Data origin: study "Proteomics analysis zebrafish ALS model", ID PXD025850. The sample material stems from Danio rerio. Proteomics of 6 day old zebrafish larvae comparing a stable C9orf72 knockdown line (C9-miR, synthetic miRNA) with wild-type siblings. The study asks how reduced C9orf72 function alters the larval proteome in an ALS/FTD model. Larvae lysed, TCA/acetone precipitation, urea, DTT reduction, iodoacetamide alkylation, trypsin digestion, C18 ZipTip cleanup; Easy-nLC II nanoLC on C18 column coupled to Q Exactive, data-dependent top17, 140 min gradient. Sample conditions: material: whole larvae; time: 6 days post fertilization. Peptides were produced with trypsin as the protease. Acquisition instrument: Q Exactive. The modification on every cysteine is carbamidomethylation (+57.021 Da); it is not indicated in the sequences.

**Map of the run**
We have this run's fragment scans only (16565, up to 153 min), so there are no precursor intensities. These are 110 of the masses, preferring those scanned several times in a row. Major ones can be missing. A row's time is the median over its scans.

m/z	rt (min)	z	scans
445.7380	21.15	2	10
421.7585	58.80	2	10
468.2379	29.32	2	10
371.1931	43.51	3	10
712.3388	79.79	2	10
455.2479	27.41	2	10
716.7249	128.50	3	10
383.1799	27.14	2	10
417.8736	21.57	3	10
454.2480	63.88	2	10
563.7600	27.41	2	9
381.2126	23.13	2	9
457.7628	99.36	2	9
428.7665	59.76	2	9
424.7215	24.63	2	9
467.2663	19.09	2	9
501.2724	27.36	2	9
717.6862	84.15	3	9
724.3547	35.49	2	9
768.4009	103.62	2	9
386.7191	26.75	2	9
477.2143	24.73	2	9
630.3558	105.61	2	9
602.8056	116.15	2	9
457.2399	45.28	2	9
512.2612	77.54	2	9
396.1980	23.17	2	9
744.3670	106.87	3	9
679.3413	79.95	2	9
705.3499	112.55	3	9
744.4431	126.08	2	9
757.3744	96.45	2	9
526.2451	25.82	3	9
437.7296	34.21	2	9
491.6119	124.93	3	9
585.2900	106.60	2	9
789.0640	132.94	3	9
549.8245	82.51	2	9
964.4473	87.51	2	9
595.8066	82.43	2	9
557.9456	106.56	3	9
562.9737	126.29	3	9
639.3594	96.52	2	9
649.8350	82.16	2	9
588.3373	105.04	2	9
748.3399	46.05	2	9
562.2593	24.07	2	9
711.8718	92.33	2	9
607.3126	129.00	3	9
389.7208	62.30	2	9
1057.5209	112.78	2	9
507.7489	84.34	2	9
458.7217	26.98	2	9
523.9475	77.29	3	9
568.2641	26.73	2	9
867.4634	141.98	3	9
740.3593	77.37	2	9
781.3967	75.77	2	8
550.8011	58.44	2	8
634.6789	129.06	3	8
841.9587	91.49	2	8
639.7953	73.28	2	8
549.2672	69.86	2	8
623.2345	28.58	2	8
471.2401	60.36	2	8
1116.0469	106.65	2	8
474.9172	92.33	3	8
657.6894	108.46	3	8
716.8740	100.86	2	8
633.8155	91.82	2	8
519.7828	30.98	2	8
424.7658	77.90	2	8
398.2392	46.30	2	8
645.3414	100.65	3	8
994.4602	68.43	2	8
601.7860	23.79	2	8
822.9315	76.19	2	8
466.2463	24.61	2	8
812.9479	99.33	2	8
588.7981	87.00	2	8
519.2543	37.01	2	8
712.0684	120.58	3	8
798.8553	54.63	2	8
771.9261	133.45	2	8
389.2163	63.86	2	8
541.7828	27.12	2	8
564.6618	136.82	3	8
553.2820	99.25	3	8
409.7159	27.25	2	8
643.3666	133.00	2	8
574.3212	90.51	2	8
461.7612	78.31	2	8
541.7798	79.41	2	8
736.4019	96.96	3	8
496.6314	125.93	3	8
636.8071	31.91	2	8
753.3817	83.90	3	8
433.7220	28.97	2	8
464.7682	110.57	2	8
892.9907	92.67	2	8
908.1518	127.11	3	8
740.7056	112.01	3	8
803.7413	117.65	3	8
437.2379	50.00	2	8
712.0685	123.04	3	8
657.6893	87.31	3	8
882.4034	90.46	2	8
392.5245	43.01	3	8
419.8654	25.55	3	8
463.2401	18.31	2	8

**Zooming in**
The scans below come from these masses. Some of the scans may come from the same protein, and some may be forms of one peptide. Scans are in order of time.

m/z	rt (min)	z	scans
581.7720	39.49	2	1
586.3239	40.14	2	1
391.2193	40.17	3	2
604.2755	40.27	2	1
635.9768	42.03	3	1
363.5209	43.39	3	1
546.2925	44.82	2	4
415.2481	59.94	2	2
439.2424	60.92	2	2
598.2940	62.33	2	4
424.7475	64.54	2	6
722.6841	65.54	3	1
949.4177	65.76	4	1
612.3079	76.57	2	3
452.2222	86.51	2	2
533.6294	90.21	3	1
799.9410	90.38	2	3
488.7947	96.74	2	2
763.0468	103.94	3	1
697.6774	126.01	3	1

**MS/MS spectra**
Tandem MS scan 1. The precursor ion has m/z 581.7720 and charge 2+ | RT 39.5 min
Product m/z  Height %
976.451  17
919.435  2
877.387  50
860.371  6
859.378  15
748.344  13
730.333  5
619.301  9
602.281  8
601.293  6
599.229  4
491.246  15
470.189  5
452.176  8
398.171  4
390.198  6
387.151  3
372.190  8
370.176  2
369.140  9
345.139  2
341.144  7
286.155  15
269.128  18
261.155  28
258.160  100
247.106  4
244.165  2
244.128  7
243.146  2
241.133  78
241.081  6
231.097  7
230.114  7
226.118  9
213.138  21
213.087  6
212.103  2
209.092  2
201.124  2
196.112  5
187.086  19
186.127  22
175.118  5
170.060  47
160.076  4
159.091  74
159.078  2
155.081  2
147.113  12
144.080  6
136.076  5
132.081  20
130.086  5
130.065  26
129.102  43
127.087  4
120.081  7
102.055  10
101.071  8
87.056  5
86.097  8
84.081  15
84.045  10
Call: WVEEQTENK (prob. 0.99)
Source protein: Leukocyte elastase inhibitor isoform X1 (serpinb1, A0AC58I2K6)
Interpreted peaks:
immonium E-H2O: 84.045
immonium K-NH3: 84.081
immonium N: 87.056
immonium Q: 101.071
immonium E: 102.055
y1-H2O: 129.102
y1-NH3: 130.086
y1: 147.113
immonium W: 159.091
QT-H2O internal: 212.103
TE-H2O internal: 213.087
QT internal: 230.114
TE internal: 231.097
y2-H2O: 243.146
y2-NH3: 244.128
a2: 258.160
y2: 261.155
b2: 286.155
TEN internal: 345.139
EEQ-H2O internal: 369.140
y3-H2O: 372.190
EEQ internal: 387.151
y3: 390.198
y4: 491.246
y5-H2O: 601.293
y5-NH3: 602.281
y5: 619.301
y6-H2O: 730.333
y6: 748.344
y7-H2O: 859.378
y7: 877.387
y8: 976.451

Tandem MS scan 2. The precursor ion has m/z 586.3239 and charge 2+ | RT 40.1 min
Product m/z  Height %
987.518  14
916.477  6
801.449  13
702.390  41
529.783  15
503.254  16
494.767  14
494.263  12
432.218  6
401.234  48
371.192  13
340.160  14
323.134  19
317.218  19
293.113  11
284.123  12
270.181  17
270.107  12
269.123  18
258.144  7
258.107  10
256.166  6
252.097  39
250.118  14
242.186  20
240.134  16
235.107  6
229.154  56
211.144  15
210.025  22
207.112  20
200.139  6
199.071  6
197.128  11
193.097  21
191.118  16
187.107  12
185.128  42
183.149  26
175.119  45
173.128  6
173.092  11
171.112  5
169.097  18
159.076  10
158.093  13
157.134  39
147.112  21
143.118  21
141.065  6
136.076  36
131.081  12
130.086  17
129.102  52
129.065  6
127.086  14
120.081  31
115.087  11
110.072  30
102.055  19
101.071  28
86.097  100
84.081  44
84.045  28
Call: LAADIGKGAAER (prob. 0.99)
Source protein: a variant or close relative of ADP/ATP translocase (slc25a5, Q8JHI0)
Interpreted peaks:
immonium E-H2O: 84.045
immonium K-NH3: 84.081
immonium L/I: 86.097
immonium E: 102.055
a2: 157.134
y1-NH3: 158.093
y1: 175.119
b2: 185.128
b3: 256.166
AAD internal: 258.107
b4: 371.192
y8++: 401.234
y10++: 494.263
y10++ M+1: 494.767
y5: 503.254
y11++: 529.783
y8: 801.449
y9: 916.477
y10: 987.518

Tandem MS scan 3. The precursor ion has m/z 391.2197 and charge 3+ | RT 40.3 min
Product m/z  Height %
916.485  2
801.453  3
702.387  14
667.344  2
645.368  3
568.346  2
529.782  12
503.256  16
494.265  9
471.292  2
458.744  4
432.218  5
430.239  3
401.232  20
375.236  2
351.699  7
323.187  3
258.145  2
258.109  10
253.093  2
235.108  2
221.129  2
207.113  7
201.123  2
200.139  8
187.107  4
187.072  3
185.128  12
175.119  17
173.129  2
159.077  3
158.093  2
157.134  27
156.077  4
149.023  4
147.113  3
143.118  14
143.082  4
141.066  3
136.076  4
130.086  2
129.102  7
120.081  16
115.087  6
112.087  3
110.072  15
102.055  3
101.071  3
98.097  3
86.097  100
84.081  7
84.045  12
The same neutral mass as scan 2, at another charge and at about the same time. Recurring here: scan 2's b2, y1, y5, y8, y8++, y9, y10++ and y11++.
Call: LAADIGKGAAER (prob. 0.98)
Source protein: a variant or close relative of ADP/ATP translocase (slc25a5, Q8JHI0)
Interpreted peaks:
immonium E-H2O: 84.045
immonium K-NH3: 84.081
immonium L/I: 86.097
immonium E: 102.055
immonium R-NH3: 112.087
AA-CO internal: 115.087
AA internal: 143.082
a2: 157.134
y1-NH3: 158.093
AD-CO internal: 159.077
y1: 175.119
b2: 185.128
AD internal: 187.072
AAD internal: 258.109
y8++: 401.232
y9++: 458.744
y10++: 494.265
y5: 503.256
y11++: 529.782
y8: 801.453
y9: 916.485

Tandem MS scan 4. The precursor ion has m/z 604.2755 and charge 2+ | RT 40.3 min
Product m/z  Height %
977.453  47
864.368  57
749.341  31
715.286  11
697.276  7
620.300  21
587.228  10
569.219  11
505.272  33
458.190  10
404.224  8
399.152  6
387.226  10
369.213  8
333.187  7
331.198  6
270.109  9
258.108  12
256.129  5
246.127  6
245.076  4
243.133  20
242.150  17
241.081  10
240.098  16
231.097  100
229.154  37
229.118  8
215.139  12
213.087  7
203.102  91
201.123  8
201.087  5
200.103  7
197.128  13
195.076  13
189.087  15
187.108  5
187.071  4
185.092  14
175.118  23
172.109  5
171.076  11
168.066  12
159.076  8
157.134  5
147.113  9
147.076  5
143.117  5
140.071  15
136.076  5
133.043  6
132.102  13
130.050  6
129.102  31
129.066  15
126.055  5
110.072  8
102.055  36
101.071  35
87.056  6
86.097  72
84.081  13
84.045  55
Call: TEIDEDTASAR (prob. 0.99)
Source protein: Neural cell adhesion molecule L1 (nfasca, A0AB32U331)
Interpreted peaks:
immonium E-H2O: 84.045
immonium L/I: 86.097
immonium E: 102.055
AS internal: 159.076
y1: 175.118
ID-CO internal: 201.123
a2: 203.102
b2-H2O: 213.087
EI-CO internal: 215.139
ID internal: 229.118
b2: 231.097
EI internal: 243.133
DE internal: 245.076
y3: 333.187
y4: 404.224
y5: 505.272
y6: 620.300
y7: 749.341
y8: 864.368
y9: 977.453

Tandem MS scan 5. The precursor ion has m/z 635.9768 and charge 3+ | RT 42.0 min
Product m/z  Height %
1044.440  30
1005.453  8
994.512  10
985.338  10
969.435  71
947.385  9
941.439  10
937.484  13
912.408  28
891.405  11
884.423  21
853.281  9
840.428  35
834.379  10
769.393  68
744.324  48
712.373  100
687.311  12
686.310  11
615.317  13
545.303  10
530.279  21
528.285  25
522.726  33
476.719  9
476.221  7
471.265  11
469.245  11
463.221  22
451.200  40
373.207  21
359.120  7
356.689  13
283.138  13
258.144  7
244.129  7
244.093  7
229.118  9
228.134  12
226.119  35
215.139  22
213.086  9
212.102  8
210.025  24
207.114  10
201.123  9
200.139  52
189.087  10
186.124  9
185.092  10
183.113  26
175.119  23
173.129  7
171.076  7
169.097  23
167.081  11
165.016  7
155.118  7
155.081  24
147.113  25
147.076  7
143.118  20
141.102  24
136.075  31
Call: TGDRGEAGPAGPAGPSGPAGAR (prob. 0.99)
Source protein: Collagen, type I, alpha 1b precursor (col1a1b, Q6PEI9)
Interpreted peaks:
y1: 175.119
AGP internal: 226.119
GPAG internal: 283.138
y8++: 356.689
y11++: 469.245
y5: 471.265
b11-H2O++: 476.221
y6: 528.285
y7: 615.317
b7: 687.311
y8: 712.373
b8: 744.324
y9: 769.393
y10: 840.428
a10: 884.423
b10: 912.408
y11: 937.484
a11: 941.439
b11: 969.435
y12: 994.512

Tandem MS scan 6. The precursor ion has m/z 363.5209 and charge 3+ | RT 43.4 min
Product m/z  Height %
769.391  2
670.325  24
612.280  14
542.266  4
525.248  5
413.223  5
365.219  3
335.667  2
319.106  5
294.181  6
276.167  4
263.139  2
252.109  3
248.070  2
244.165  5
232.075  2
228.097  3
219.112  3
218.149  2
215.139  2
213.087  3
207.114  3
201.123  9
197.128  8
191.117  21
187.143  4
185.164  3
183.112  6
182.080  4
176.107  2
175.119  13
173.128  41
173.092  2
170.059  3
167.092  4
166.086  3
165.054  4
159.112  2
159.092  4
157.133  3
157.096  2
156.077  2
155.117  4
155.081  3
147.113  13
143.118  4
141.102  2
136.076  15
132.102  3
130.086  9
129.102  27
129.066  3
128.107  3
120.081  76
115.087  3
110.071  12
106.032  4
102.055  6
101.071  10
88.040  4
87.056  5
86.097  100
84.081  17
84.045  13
Call: AFTVGAEHTR (prob. 0.99)
Source protein: Collagen alpha-1(XIV) chain isoform X4 (col14a1b, A0AC58HZE6)
Interpreted peaks:
immonium E-H2O: 84.045
immonium E: 102.055
immonium H: 110.071
immonium F: 120.081
y1: 175.119
a2: 191.117
y3++: 207.114
b2: 219.112
y2: 276.167
y6++: 335.667
y3: 413.223
y4-NH3: 525.248
y4: 542.266
y6: 670.325
y7: 769.391

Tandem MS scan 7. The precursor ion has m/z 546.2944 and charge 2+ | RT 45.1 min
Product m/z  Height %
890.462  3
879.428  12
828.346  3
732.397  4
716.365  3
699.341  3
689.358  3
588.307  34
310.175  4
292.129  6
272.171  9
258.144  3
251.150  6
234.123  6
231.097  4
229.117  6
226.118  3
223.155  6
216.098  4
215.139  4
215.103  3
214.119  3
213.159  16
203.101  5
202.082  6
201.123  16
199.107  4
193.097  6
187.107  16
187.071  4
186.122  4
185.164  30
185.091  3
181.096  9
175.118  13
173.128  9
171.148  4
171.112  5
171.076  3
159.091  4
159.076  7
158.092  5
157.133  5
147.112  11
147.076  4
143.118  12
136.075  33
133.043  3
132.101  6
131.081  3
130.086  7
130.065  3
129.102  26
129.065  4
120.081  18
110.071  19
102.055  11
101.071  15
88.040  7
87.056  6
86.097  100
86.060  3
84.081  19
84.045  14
Call: IVYQPTTGGR (prob. 0.90)
Source protein: Collagen alpha-1(XIV) chain isoform X4 (col14a1b, A0AC58HZE6)
Interpreted peaks:
immonium Q-NH3: 84.045
immonium L/I: 86.097
immonium Q: 101.071
immonium Y: 136.075
y1-NH3: 158.092
y1: 175.118
a2: 185.164
b2: 213.159
TGG internal: 216.098
y6: 588.307
y7-NH3: 699.341
y7: 716.365
y8: 879.428

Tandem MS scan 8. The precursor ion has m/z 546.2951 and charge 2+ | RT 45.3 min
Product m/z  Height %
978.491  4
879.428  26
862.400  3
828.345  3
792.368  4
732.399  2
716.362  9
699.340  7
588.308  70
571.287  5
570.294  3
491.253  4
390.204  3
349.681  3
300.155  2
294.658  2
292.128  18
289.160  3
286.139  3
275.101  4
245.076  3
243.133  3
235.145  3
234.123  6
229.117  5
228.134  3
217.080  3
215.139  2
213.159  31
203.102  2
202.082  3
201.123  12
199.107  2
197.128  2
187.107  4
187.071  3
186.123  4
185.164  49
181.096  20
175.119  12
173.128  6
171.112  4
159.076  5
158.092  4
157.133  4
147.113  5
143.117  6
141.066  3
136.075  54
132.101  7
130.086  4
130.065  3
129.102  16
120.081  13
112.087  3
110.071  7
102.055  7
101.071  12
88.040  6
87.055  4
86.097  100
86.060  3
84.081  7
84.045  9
The same precursor as scan 7 and at about the same time. Recurring here: scan 7's b2, y1, y6, y7 and y8.
Call: IVYQPTTGGR (prob. 0.99)
Source protein: Collagen alpha-1(XIV) chain isoform X4 (col14a1b, A0AC58HZE6)
Interpreted peaks:
immonium Q-NH3: 84.045
immonium L/I: 86.097
immonium Q: 101.071
immonium R-NH3: 112.087
immonium Y: 136.075
TG-H2O internal: 141.066
y1-NH3: 158.092
TG internal: 159.076
PT-CO internal: 171.112
y1: 175.119
PT-H2O internal: 181.096
a2: 185.164
PT internal: 199.107
TT internal: 203.102
b2: 213.159
y3: 289.160
YQ internal: 292.128
y6++: 294.658
PTT internal: 300.155
y7-H2O++: 349.681
y4: 390.204
y5: 491.253
y6-H2O: 570.294
y6-NH3: 571.287
y6: 588.308
y7-NH3: 699.340
y7: 716.362
y8-NH3: 862.400
y8: 879.428
y9: 978.491

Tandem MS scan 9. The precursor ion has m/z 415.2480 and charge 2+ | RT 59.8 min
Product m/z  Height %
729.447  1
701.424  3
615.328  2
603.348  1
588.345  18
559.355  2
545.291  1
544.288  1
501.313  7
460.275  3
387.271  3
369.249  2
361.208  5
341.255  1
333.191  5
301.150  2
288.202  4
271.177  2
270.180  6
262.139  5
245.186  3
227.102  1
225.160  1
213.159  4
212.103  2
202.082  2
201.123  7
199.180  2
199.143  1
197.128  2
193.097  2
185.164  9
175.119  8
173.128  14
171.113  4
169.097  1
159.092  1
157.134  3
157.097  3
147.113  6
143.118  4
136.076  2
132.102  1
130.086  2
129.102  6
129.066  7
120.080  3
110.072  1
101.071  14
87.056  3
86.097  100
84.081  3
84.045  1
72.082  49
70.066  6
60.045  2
Call: GALSNVIR (prob. 0.70); else GALSNVLR (prob. 0.30)
Source protein: a variant or close relative of ADP/ATP translocase (slc25a5, Q8JHI0)
Interpreted peaks (best match):
immonium S: 60.045
immonium V: 72.082
immonium L/I: 86.097
immonium N: 87.056
a2: 101.071
b2: 129.066
LS-CO internal: 173.128
y1: 175.119
VI-CO internal: 185.164
LS internal: 201.123
SN internal: 202.082
VI internal: 213.159
y2-NH3: 271.177
y2: 288.202
SNV internal: 301.150
y3: 387.271
y4: 501.313
y5: 588.345
y6: 701.424
Likely also present: VGLVVVDK (2+, m/z 414.76): y1 147.113, b2 157.097, y2 262.139, b3 270.180, y3 361.208, b4 369.249, y4 460.275, y7 729.447

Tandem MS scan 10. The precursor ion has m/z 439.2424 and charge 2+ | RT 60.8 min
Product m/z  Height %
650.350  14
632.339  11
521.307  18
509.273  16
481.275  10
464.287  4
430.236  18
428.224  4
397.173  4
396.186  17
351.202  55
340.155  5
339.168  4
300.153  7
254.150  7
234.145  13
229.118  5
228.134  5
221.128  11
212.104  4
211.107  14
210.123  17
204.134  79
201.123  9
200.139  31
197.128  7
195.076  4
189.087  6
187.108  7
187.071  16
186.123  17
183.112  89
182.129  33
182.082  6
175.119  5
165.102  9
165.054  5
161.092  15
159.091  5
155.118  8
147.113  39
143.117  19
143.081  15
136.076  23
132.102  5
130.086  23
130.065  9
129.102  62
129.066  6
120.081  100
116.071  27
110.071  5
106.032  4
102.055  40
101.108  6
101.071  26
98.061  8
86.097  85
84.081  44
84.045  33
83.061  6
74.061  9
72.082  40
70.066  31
Call: QVEGIFGK (prob. 0.99)
Source protein: Uncharacterized protein si:ch1073-340i21.1 (si:ch1073-340i21.1, A0A8M9PLW8)
Interpreted peaks:
immonium V: 72.082
immonium E-H2O: 84.045
immonium K-NH3: 84.081
immonium L/I: 86.097
a1: 101.071
immonium K: 101.108
immonium E: 102.055
immonium F: 120.081
y1-H2O: 129.102
y1-NH3: 130.086
y1: 147.113
y2-H2O: 186.123
EG internal: 187.071
y2-NH3: 187.108
a2: 200.139
VE-CO internal: 201.123
y2: 204.134
b2-H2O: 210.123
b2-NH3: 211.107
b2: 228.134
VE internal: 229.118
EGI internal: 300.153
b3-H2O: 339.168
y3: 351.202
b4-H2O: 396.186
b4-NH3: 397.173
prec-H2O++: 430.236
y4: 464.287
b5-H2O: 509.273
y5: 521.307
y6-H2O: 632.339
y6: 650.350

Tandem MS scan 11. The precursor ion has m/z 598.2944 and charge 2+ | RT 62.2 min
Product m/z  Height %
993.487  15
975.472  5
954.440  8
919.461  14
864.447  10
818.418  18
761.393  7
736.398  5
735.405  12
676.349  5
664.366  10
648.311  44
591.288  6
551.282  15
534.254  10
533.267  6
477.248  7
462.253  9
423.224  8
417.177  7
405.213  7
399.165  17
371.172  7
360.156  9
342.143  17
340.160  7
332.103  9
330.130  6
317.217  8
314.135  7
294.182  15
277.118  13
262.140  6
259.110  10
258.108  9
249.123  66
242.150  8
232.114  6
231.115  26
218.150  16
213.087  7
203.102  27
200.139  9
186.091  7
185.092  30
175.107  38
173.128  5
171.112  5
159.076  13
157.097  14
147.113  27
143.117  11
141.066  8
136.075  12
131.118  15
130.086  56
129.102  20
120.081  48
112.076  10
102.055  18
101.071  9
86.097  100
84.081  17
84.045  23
Call: EFTGLGNCVAK (prob. 0.99)
Source protein: a variant or close relative of ADP/ATP translocase (slc25a5, Q8JHI0)
Interpreted peaks:
immonium E-H2O: 84.045
immonium K-NH3: 84.081
immonium L/I: 86.097
a1: 102.055
immonium F: 120.081
y1-H2O: 129.102
y1-NH3: 130.086
TG-H2O internal: 141.066
GL-CO internal: 143.117
y1: 147.113
TG internal: 159.076
GL internal: 171.112
y2-H2O: 200.139
y2: 218.150
a2: 249.123
b2-H2O: 259.110
b2: 277.118
y3: 317.217
GNC internal: 332.103
b3-H2O: 360.156
b4-H2O: 417.177
y4: 477.248
y5: 591.288
y6: 648.311
y7: 761.393
y8: 818.418
y9: 919.461

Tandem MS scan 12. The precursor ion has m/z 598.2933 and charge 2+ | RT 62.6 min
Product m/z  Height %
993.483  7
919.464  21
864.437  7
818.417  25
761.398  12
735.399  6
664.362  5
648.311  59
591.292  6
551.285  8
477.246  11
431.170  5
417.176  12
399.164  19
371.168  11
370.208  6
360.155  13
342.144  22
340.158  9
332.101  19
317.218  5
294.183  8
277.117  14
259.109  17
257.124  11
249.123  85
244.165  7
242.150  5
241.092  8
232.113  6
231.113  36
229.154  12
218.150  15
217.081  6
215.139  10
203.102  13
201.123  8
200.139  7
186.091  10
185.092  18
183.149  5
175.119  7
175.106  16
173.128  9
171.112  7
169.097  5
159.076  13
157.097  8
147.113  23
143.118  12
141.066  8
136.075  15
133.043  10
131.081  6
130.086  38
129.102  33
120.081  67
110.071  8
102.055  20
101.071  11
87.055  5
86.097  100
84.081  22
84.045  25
The same precursor as scan 11 and at about the same time. Shared peaks include that scan's y2, y3, y4, y5, y6, y7, y8 and y9.
Call: EFTGLGNCVAK (prob. 0.99)
Source protein: a variant or close relative of ADP/ATP translocase (slc25a5, Q8JHI0)
Interpreted peaks:
immonium E-H2O: 84.045
immonium K-NH3: 84.081
immonium L/I: 86.097
immonium N: 87.055
a1: 102.055
immonium F: 120.081
y1-H2O: 129.102
y1-NH3: 130.086
TG-CO internal: 131.081
immonium C(cam): 133.043
TG-H2O internal: 141.066
GL-CO internal: 143.118
y1: 147.113
TG internal: 159.076
GL internal: 171.112
y2-H2O: 200.139
y2-NH3: 201.123
y2: 218.150
a2: 249.123
b2-H2O: 259.109
b2: 277.117
y3: 317.218
GNC internal: 332.101
b3-H2O: 360.155
b4-H2O: 417.176
GNCV internal: 431.170
y4: 477.246
y5: 591.292
y6: 648.311
y7: 761.398
y8: 818.417
y9: 919.464

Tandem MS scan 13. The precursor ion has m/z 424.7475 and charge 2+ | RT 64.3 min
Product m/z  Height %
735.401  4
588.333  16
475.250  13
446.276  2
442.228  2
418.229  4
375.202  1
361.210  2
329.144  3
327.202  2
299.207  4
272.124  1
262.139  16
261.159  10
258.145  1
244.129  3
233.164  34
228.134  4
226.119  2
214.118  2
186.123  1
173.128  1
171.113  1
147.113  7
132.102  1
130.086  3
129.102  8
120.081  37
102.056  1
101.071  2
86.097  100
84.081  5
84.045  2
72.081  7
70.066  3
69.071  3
Call: IFLGGVDK (prob. 0.99)
Source protein: a variant or close relative of ADP/ATP translocase (slc25a5, Q8JHI0)
Interpreted peaks:
immonium V: 72.081
immonium K-NH3: 84.081
immonium L/I: 86.097
immonium F: 120.081
y1-H2O: 129.102
y1-NH3: 130.086
y1: 147.113
LG internal: 171.113
GGV internal: 214.118
LGG internal: 228.134
a2: 233.164
y2-H2O: 244.129
b2: 261.159
y2: 262.139
GVD internal: 272.124
LGGV internal: 327.202
GGVD internal: 329.144
y3: 361.210
FLGG internal: 375.202
y4: 418.229
y5: 475.250
y6: 588.333
y7: 735.401

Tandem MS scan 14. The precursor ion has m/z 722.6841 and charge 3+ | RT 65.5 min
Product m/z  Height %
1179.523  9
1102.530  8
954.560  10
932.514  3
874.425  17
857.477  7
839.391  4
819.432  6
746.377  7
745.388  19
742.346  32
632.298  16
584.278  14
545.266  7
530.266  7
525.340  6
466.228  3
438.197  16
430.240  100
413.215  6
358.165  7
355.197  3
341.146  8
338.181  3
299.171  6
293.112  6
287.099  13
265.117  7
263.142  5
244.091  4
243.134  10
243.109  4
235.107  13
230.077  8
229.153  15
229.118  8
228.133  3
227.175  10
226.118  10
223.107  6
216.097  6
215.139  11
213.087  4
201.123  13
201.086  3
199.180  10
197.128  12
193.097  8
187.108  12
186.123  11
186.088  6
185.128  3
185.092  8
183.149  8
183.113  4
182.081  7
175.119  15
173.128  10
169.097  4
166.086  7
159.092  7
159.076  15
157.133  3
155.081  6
Call: SASAGRPDPPQDLELSDPSAR (prob. 0.99)
Source protein: Neural cell adhesion molecule L1 (nfasca, A0AB32U331)
Interpreted peaks:
b2: 159.076
y1: 175.119
SAG internal: 216.097
PQD internal: 341.146
y4-NH3: 413.215
y4: 430.240
DPPQ internal: 438.197
b6: 530.266
y5: 545.266
y6: 632.298
b8: 742.346
y7: 745.388
b9: 839.391
y8: 874.425
y10: 1102.530
b12: 1179.523

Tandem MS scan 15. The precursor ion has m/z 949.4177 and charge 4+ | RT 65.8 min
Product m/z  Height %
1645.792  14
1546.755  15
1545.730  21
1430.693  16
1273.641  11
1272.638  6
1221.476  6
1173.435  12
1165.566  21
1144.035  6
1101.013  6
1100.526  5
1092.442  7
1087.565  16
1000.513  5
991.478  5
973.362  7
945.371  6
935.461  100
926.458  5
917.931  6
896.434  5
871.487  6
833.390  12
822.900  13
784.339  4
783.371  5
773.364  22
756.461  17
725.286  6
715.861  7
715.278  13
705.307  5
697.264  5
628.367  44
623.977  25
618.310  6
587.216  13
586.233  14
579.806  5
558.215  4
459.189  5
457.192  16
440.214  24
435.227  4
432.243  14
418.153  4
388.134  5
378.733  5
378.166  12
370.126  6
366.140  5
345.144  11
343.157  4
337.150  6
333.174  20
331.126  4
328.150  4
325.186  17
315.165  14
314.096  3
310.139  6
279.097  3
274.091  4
Call: VDYPTEEEEEEGTSSNEPQVDGTNASEDKPVVEGK (prob. 0.99)
Source protein: Bridging integrator 2a isoform X1 (bin2a, A0AC58IJR4)
Interpreted peaks:
DY internal: 279.097
PTE-H2O internal: 310.139
y3-H2O: 315.165
PQV internal: 325.186
PTE internal: 328.150
SNE internal: 331.126
y3: 333.174
EEE-H2O internal: 370.126
b3: 378.166
y7++: 378.733
EEE internal: 388.134
SSNE internal: 418.153
y4: 432.243
PQVD internal: 440.214
PTEE internal: 457.192
y11++: 579.806
PTEEE internal: 586.233
y18+++: 623.977
y6: 628.367
b6: 705.307
PTEEEE internal: 715.278
y14++: 715.861
y7: 756.461
y15++: 773.364
y16++: 822.900
y8: 871.487
y18-H2O++: 926.458
y18++: 935.461
b8-H2O: 945.371
y19-NH3++: 991.478
y9: 1000.513
y10: 1087.565
b9: 1092.442
y21++: 1100.526
y22++: 1144.035
b10: 1221.476
y12: 1272.638
y14: 1430.693
y15: 1545.730

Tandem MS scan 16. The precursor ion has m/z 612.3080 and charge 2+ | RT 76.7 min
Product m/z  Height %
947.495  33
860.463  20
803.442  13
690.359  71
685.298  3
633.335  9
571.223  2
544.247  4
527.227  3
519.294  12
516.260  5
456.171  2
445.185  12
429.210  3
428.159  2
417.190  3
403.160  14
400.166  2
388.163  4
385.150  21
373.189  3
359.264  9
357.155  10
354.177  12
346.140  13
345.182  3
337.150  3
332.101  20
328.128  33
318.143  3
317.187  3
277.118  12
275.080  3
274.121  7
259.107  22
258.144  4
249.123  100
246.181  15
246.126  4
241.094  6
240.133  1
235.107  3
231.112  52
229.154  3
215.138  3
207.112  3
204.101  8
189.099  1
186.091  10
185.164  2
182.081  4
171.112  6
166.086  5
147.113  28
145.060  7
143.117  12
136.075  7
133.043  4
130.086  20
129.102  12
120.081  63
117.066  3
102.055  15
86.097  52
Call: EFSGLGNCLVK (prob. 0.99)
Source protein: ADP/ATP translocase (slc25a5, Q8JHI0)
Interpreted peaks:
immonium L/I: 86.097
a1: 102.055
SG-CO internal: 117.066
immonium F: 120.081
y1-H2O: 129.102
y1-NH3: 130.086
immonium C(cam): 133.043
GL-CO internal: 143.117
SG internal: 145.060
y1: 147.113
GL internal: 171.112
FS-CO internal: 207.112
y2-NH3: 229.154
FS internal: 235.107
SGL-H2O internal: 240.133
CL-CO internal: 246.126
y2: 246.181
a2: 249.123
SGL internal: 258.144
b2-H2O: 259.107
CL internal: 274.121
NC internal: 275.080
b2: 277.118
GNC internal: 332.101
b3-H2O: 346.140
y3: 359.264
CLV internal: 373.189
NCL internal: 388.163
b4-H2O: 403.160
LGNC internal: 445.185
y4: 519.294
y5: 633.335
y6: 690.359
y7: 803.442
y8: 860.463
y9: 947.495

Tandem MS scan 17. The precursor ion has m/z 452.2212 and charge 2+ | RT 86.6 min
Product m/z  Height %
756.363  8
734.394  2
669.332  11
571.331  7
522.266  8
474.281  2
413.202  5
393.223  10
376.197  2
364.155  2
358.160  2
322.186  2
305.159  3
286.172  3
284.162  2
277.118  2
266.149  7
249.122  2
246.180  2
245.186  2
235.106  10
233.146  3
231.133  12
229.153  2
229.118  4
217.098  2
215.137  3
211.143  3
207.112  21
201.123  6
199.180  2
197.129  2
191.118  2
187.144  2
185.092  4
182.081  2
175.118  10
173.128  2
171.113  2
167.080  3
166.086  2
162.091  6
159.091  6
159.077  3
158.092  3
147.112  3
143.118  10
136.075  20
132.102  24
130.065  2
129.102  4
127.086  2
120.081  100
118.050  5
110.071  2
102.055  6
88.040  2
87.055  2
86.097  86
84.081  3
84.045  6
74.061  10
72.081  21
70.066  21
Call: FSFEAFR (prob. 0.99)
Source protein: Zona pellucida-like domain-containing protein 1 (si:dkey-4p15.5, A0A8M9PCC1)
Interpreted peaks:
immonium E-H2O: 84.045
immonium E: 102.055
immonium F: 120.081
y1-NH3: 158.092
y1: 175.118
a2: 207.112
b2-H2O: 217.098
b2: 235.106
y2-NH3: 305.159
y2: 322.186
y3-NH3: 376.197
y3: 393.223
y4: 522.266
y5: 669.332
y6: 756.363

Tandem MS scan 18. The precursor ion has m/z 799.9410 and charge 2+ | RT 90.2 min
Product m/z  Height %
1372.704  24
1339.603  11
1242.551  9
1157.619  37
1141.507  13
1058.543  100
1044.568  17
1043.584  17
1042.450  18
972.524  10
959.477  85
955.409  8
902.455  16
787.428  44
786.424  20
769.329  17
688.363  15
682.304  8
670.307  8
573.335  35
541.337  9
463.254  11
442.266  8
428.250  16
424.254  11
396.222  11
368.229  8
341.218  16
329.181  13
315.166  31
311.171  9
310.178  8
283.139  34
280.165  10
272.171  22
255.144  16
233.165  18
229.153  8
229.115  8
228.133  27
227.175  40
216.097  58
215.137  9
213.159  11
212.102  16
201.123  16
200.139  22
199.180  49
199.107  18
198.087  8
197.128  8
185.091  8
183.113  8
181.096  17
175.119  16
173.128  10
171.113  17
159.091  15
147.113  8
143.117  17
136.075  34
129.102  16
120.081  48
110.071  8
Call: ILSQVVGDVDTSLPR (prob. 0.99)
Source protein: 116 kDa U5 small nuclear ribonucleoprotein component isoform X1 (eftud2, A0AC58IHT3)
Interpreted peaks:
LS-CO internal: 173.128
y1: 175.119
LS-H2O internal: 183.113
SQ-H2O internal: 198.087
a2: 199.180
QV-CO internal: 200.139
LS internal: 201.123
SQ internal: 216.097
b2: 227.175
QV internal: 228.133
y2-NH3: 255.144
y2: 272.171
LSQ-H2O internal: 311.171
SQV internal: 315.166
LSQ internal: 329.181
y3-NH3: 368.229
b4-H2O: 424.254
LSQV internal: 428.250
b4: 442.266
b5: 541.337
y5: 573.335
y6: 688.363
y7: 787.428
y8: 902.455
y9: 959.477
y10: 1058.543
y11: 1157.619
y13: 1372.704
Likely also present: FLPTVSWSGADEYK (2+, m/z 800.39): y1 147.113, y2 310.178, y6 682.304, y8 955.409, y9 1042.450, y10 1141.507

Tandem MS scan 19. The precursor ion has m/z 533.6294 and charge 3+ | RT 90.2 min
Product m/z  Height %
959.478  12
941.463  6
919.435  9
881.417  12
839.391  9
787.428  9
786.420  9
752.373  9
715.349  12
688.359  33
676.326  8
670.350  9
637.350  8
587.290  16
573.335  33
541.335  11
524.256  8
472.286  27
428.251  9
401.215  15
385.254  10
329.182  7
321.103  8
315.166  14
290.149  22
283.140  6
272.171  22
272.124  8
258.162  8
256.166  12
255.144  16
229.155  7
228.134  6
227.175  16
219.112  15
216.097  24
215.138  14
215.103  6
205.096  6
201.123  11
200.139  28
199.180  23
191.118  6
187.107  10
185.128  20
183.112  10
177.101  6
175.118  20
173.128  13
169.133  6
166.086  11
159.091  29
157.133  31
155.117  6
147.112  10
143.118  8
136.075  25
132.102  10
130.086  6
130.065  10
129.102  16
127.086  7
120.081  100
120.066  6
Same neutral mass as scan 18, in a different charge state and at about the same time. Shared peaks include scan 18's b2, b5, y1, y2, y5, y6, y7 and y9.
Call: ILSQVVGDVDTSLPR (prob. 0.99)
Source protein: 116 kDa U5 small nuclear ribonucleoprotein component isoform X1 (eftud2, A0AC58IHT3)
Interpreted peaks:
y1: 175.118
a2: 199.180
b2: 227.175
y4-NH3++: 228.134
y2-NH3: 255.144
VVG internal: 256.166
VGD internal: 272.124
y2: 272.171
SQV internal: 315.166
LSQ internal: 329.182
y3: 385.254
LSQV internal: 428.251
y4: 472.286
b5: 541.335
y5: 573.335
y6-H2O: 670.350
y6: 688.359
y7: 787.428
y9-H2O: 941.463
y9: 959.478

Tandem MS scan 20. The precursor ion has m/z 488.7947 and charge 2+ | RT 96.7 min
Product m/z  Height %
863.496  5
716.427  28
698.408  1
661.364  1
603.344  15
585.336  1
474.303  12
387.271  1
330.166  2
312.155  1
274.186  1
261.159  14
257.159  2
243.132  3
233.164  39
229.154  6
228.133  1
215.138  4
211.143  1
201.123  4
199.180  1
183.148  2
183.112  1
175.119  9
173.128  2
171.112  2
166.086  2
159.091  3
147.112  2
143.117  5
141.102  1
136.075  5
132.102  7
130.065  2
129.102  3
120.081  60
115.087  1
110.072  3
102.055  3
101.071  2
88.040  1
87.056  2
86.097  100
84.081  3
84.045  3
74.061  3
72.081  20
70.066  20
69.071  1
Call: LFLESLVR (prob. 0.99)
Source protein: Collagen alpha-1(XIV) chain isoform X4 (col14a1b, A0AC58HZE6)
Interpreted peaks:
immonium V: 72.081
immonium E-H2O: 84.045
immonium L/I: 86.097
immonium E: 102.055
immonium F: 120.081
SL-CO internal: 173.128
y1: 175.119
SL-H2O internal: 183.112
SL internal: 201.123
LE-CO internal: 215.138
a2: 233.164
LE internal: 243.132
y2-NH3: 257.159
b2: 261.159
y2: 274.186
LES-H2O internal: 312.155
LES internal: 330.166
y3: 387.271
y4: 474.303
y5-H2O: 585.336
y5: 603.344
y6: 716.427
y7: 863.496

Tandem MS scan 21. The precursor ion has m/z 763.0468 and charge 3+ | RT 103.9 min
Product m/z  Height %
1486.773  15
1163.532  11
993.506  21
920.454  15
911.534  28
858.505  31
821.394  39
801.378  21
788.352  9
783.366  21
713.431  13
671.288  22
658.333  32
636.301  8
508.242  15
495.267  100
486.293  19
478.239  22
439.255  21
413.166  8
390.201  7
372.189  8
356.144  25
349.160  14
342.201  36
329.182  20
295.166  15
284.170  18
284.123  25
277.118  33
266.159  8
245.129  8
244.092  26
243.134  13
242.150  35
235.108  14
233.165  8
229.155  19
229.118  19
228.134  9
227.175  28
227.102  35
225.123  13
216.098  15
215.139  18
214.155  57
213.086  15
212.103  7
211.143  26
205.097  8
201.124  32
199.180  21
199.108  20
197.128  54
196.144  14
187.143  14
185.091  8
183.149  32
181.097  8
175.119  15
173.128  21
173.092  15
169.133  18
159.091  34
Call: QLGPEEFPLIDQVYYPNHK (prob. 0.90)
Source protein: Synapsin-1 (syn1, B0UXI4)
Interpreted peaks:
a2: 214.155
b2-NH3: 225.123
b2: 242.150
y2-H2O: 266.159
GPE internal: 284.123
y2: 284.170
LID internal: 342.201
PNH internal: 349.160
PEE internal: 356.144
GPEE internal: 413.166
PLID internal: 439.255
y4-NH3: 478.239
y4: 495.267
b5-NH3: 508.242
b6-H2O: 636.301
y5: 658.333
b7-H2O: 783.366
b7: 801.378
y6: 821.394
y7: 920.454
b9-H2O: 993.506
y9: 1163.532
y12: 1486.773

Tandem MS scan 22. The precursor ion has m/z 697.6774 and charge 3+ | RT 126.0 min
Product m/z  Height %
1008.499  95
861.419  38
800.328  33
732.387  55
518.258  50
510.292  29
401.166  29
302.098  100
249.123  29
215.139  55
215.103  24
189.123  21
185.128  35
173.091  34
Call: AEDNADALALVFETLNQEK (prob. 0.90)
Source protein: Proliferating cell nuclear antigen (pcna, Q9PTP1)
Interpreted peaks:
a2: 173.091
AL internal: 185.128
TL internal: 215.139
y4: 518.258
y6: 732.387
b8: 800.328
y7: 861.419
y8: 1008.499

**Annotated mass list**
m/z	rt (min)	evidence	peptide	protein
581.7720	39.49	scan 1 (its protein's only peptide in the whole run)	WVEEQTENK	serpinb1 (rests on one peptide)
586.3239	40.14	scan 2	LAADIGKGAAER	a variant or close relative of slc25a5
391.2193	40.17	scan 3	LAADIGKGAAER	a variant or close relative of slc25a5
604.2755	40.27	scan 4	TEIDEDTASAR	nfasca
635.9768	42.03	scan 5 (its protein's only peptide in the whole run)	TGDRGEAGPAGPAGPSGPAGAR	col1a1b (rests on one peptide)
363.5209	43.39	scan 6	AFTVGAEHTR	col14a1b
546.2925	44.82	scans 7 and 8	IVYQPTTGGR	col14a1b
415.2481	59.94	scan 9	GALSNVIR (I or L uncertain)	a variant or close relative of slc25a5
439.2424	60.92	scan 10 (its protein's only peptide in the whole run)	QVEGIFGK	Uncharacterized protein si:ch1073-340i21.1 (A0A8M9PLW8) (rests on one peptide)
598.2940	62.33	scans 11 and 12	EFTGLGNCVAK	a variant or close relative of slc25a5
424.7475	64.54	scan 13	IFLGGVDK	a variant or close relative of slc25a5
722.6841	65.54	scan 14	SASAGRPDPPQDLELSDPSAR	nfasca
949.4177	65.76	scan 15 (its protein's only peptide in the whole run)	VDYPTEEEEEEGTSSNEPQVDGTNASEDKPVVEGK	bin2a (rests on one peptide)
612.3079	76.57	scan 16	EFSGLGNCLVK	slc25a5
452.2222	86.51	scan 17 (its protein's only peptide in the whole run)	FSFEAFR	si:dkey-4p15.5 (rests on one peptide)
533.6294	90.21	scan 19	ILSQVVGDVDTSLPR	eftud2
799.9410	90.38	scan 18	ILSQVVGDVDTSLPR	eftud2
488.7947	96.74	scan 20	LFLESLVR	col14a1b
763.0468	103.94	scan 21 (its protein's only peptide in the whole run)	QLGPEEFPLIDQVYYPNHK	syn1 (rests on one peptide)
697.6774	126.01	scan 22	AEDNADALALVFETLNQEK	pcna

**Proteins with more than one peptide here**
- Scans 2, 3, 9, 11, 12, 13 and 16: 5 peptides of ADP/ATP translocase (slc25a5, Q8JHI0) or of its close relatives.
- Scans 4 and 14: 2 peptides of Neural cell adhesion molecule L1 (nfasca, A0AB32U331). These scans cover residues 613-623 and 638-658 of its 1391 residues.
- Scans 6, 7, 8 and 20: 3 peptides of Collagen alpha-1(XIV) chain isoform X4 (col14a1b, A0AC58HZE6). These scans cover residues 166-183 and 846-855 of its 1827 residues.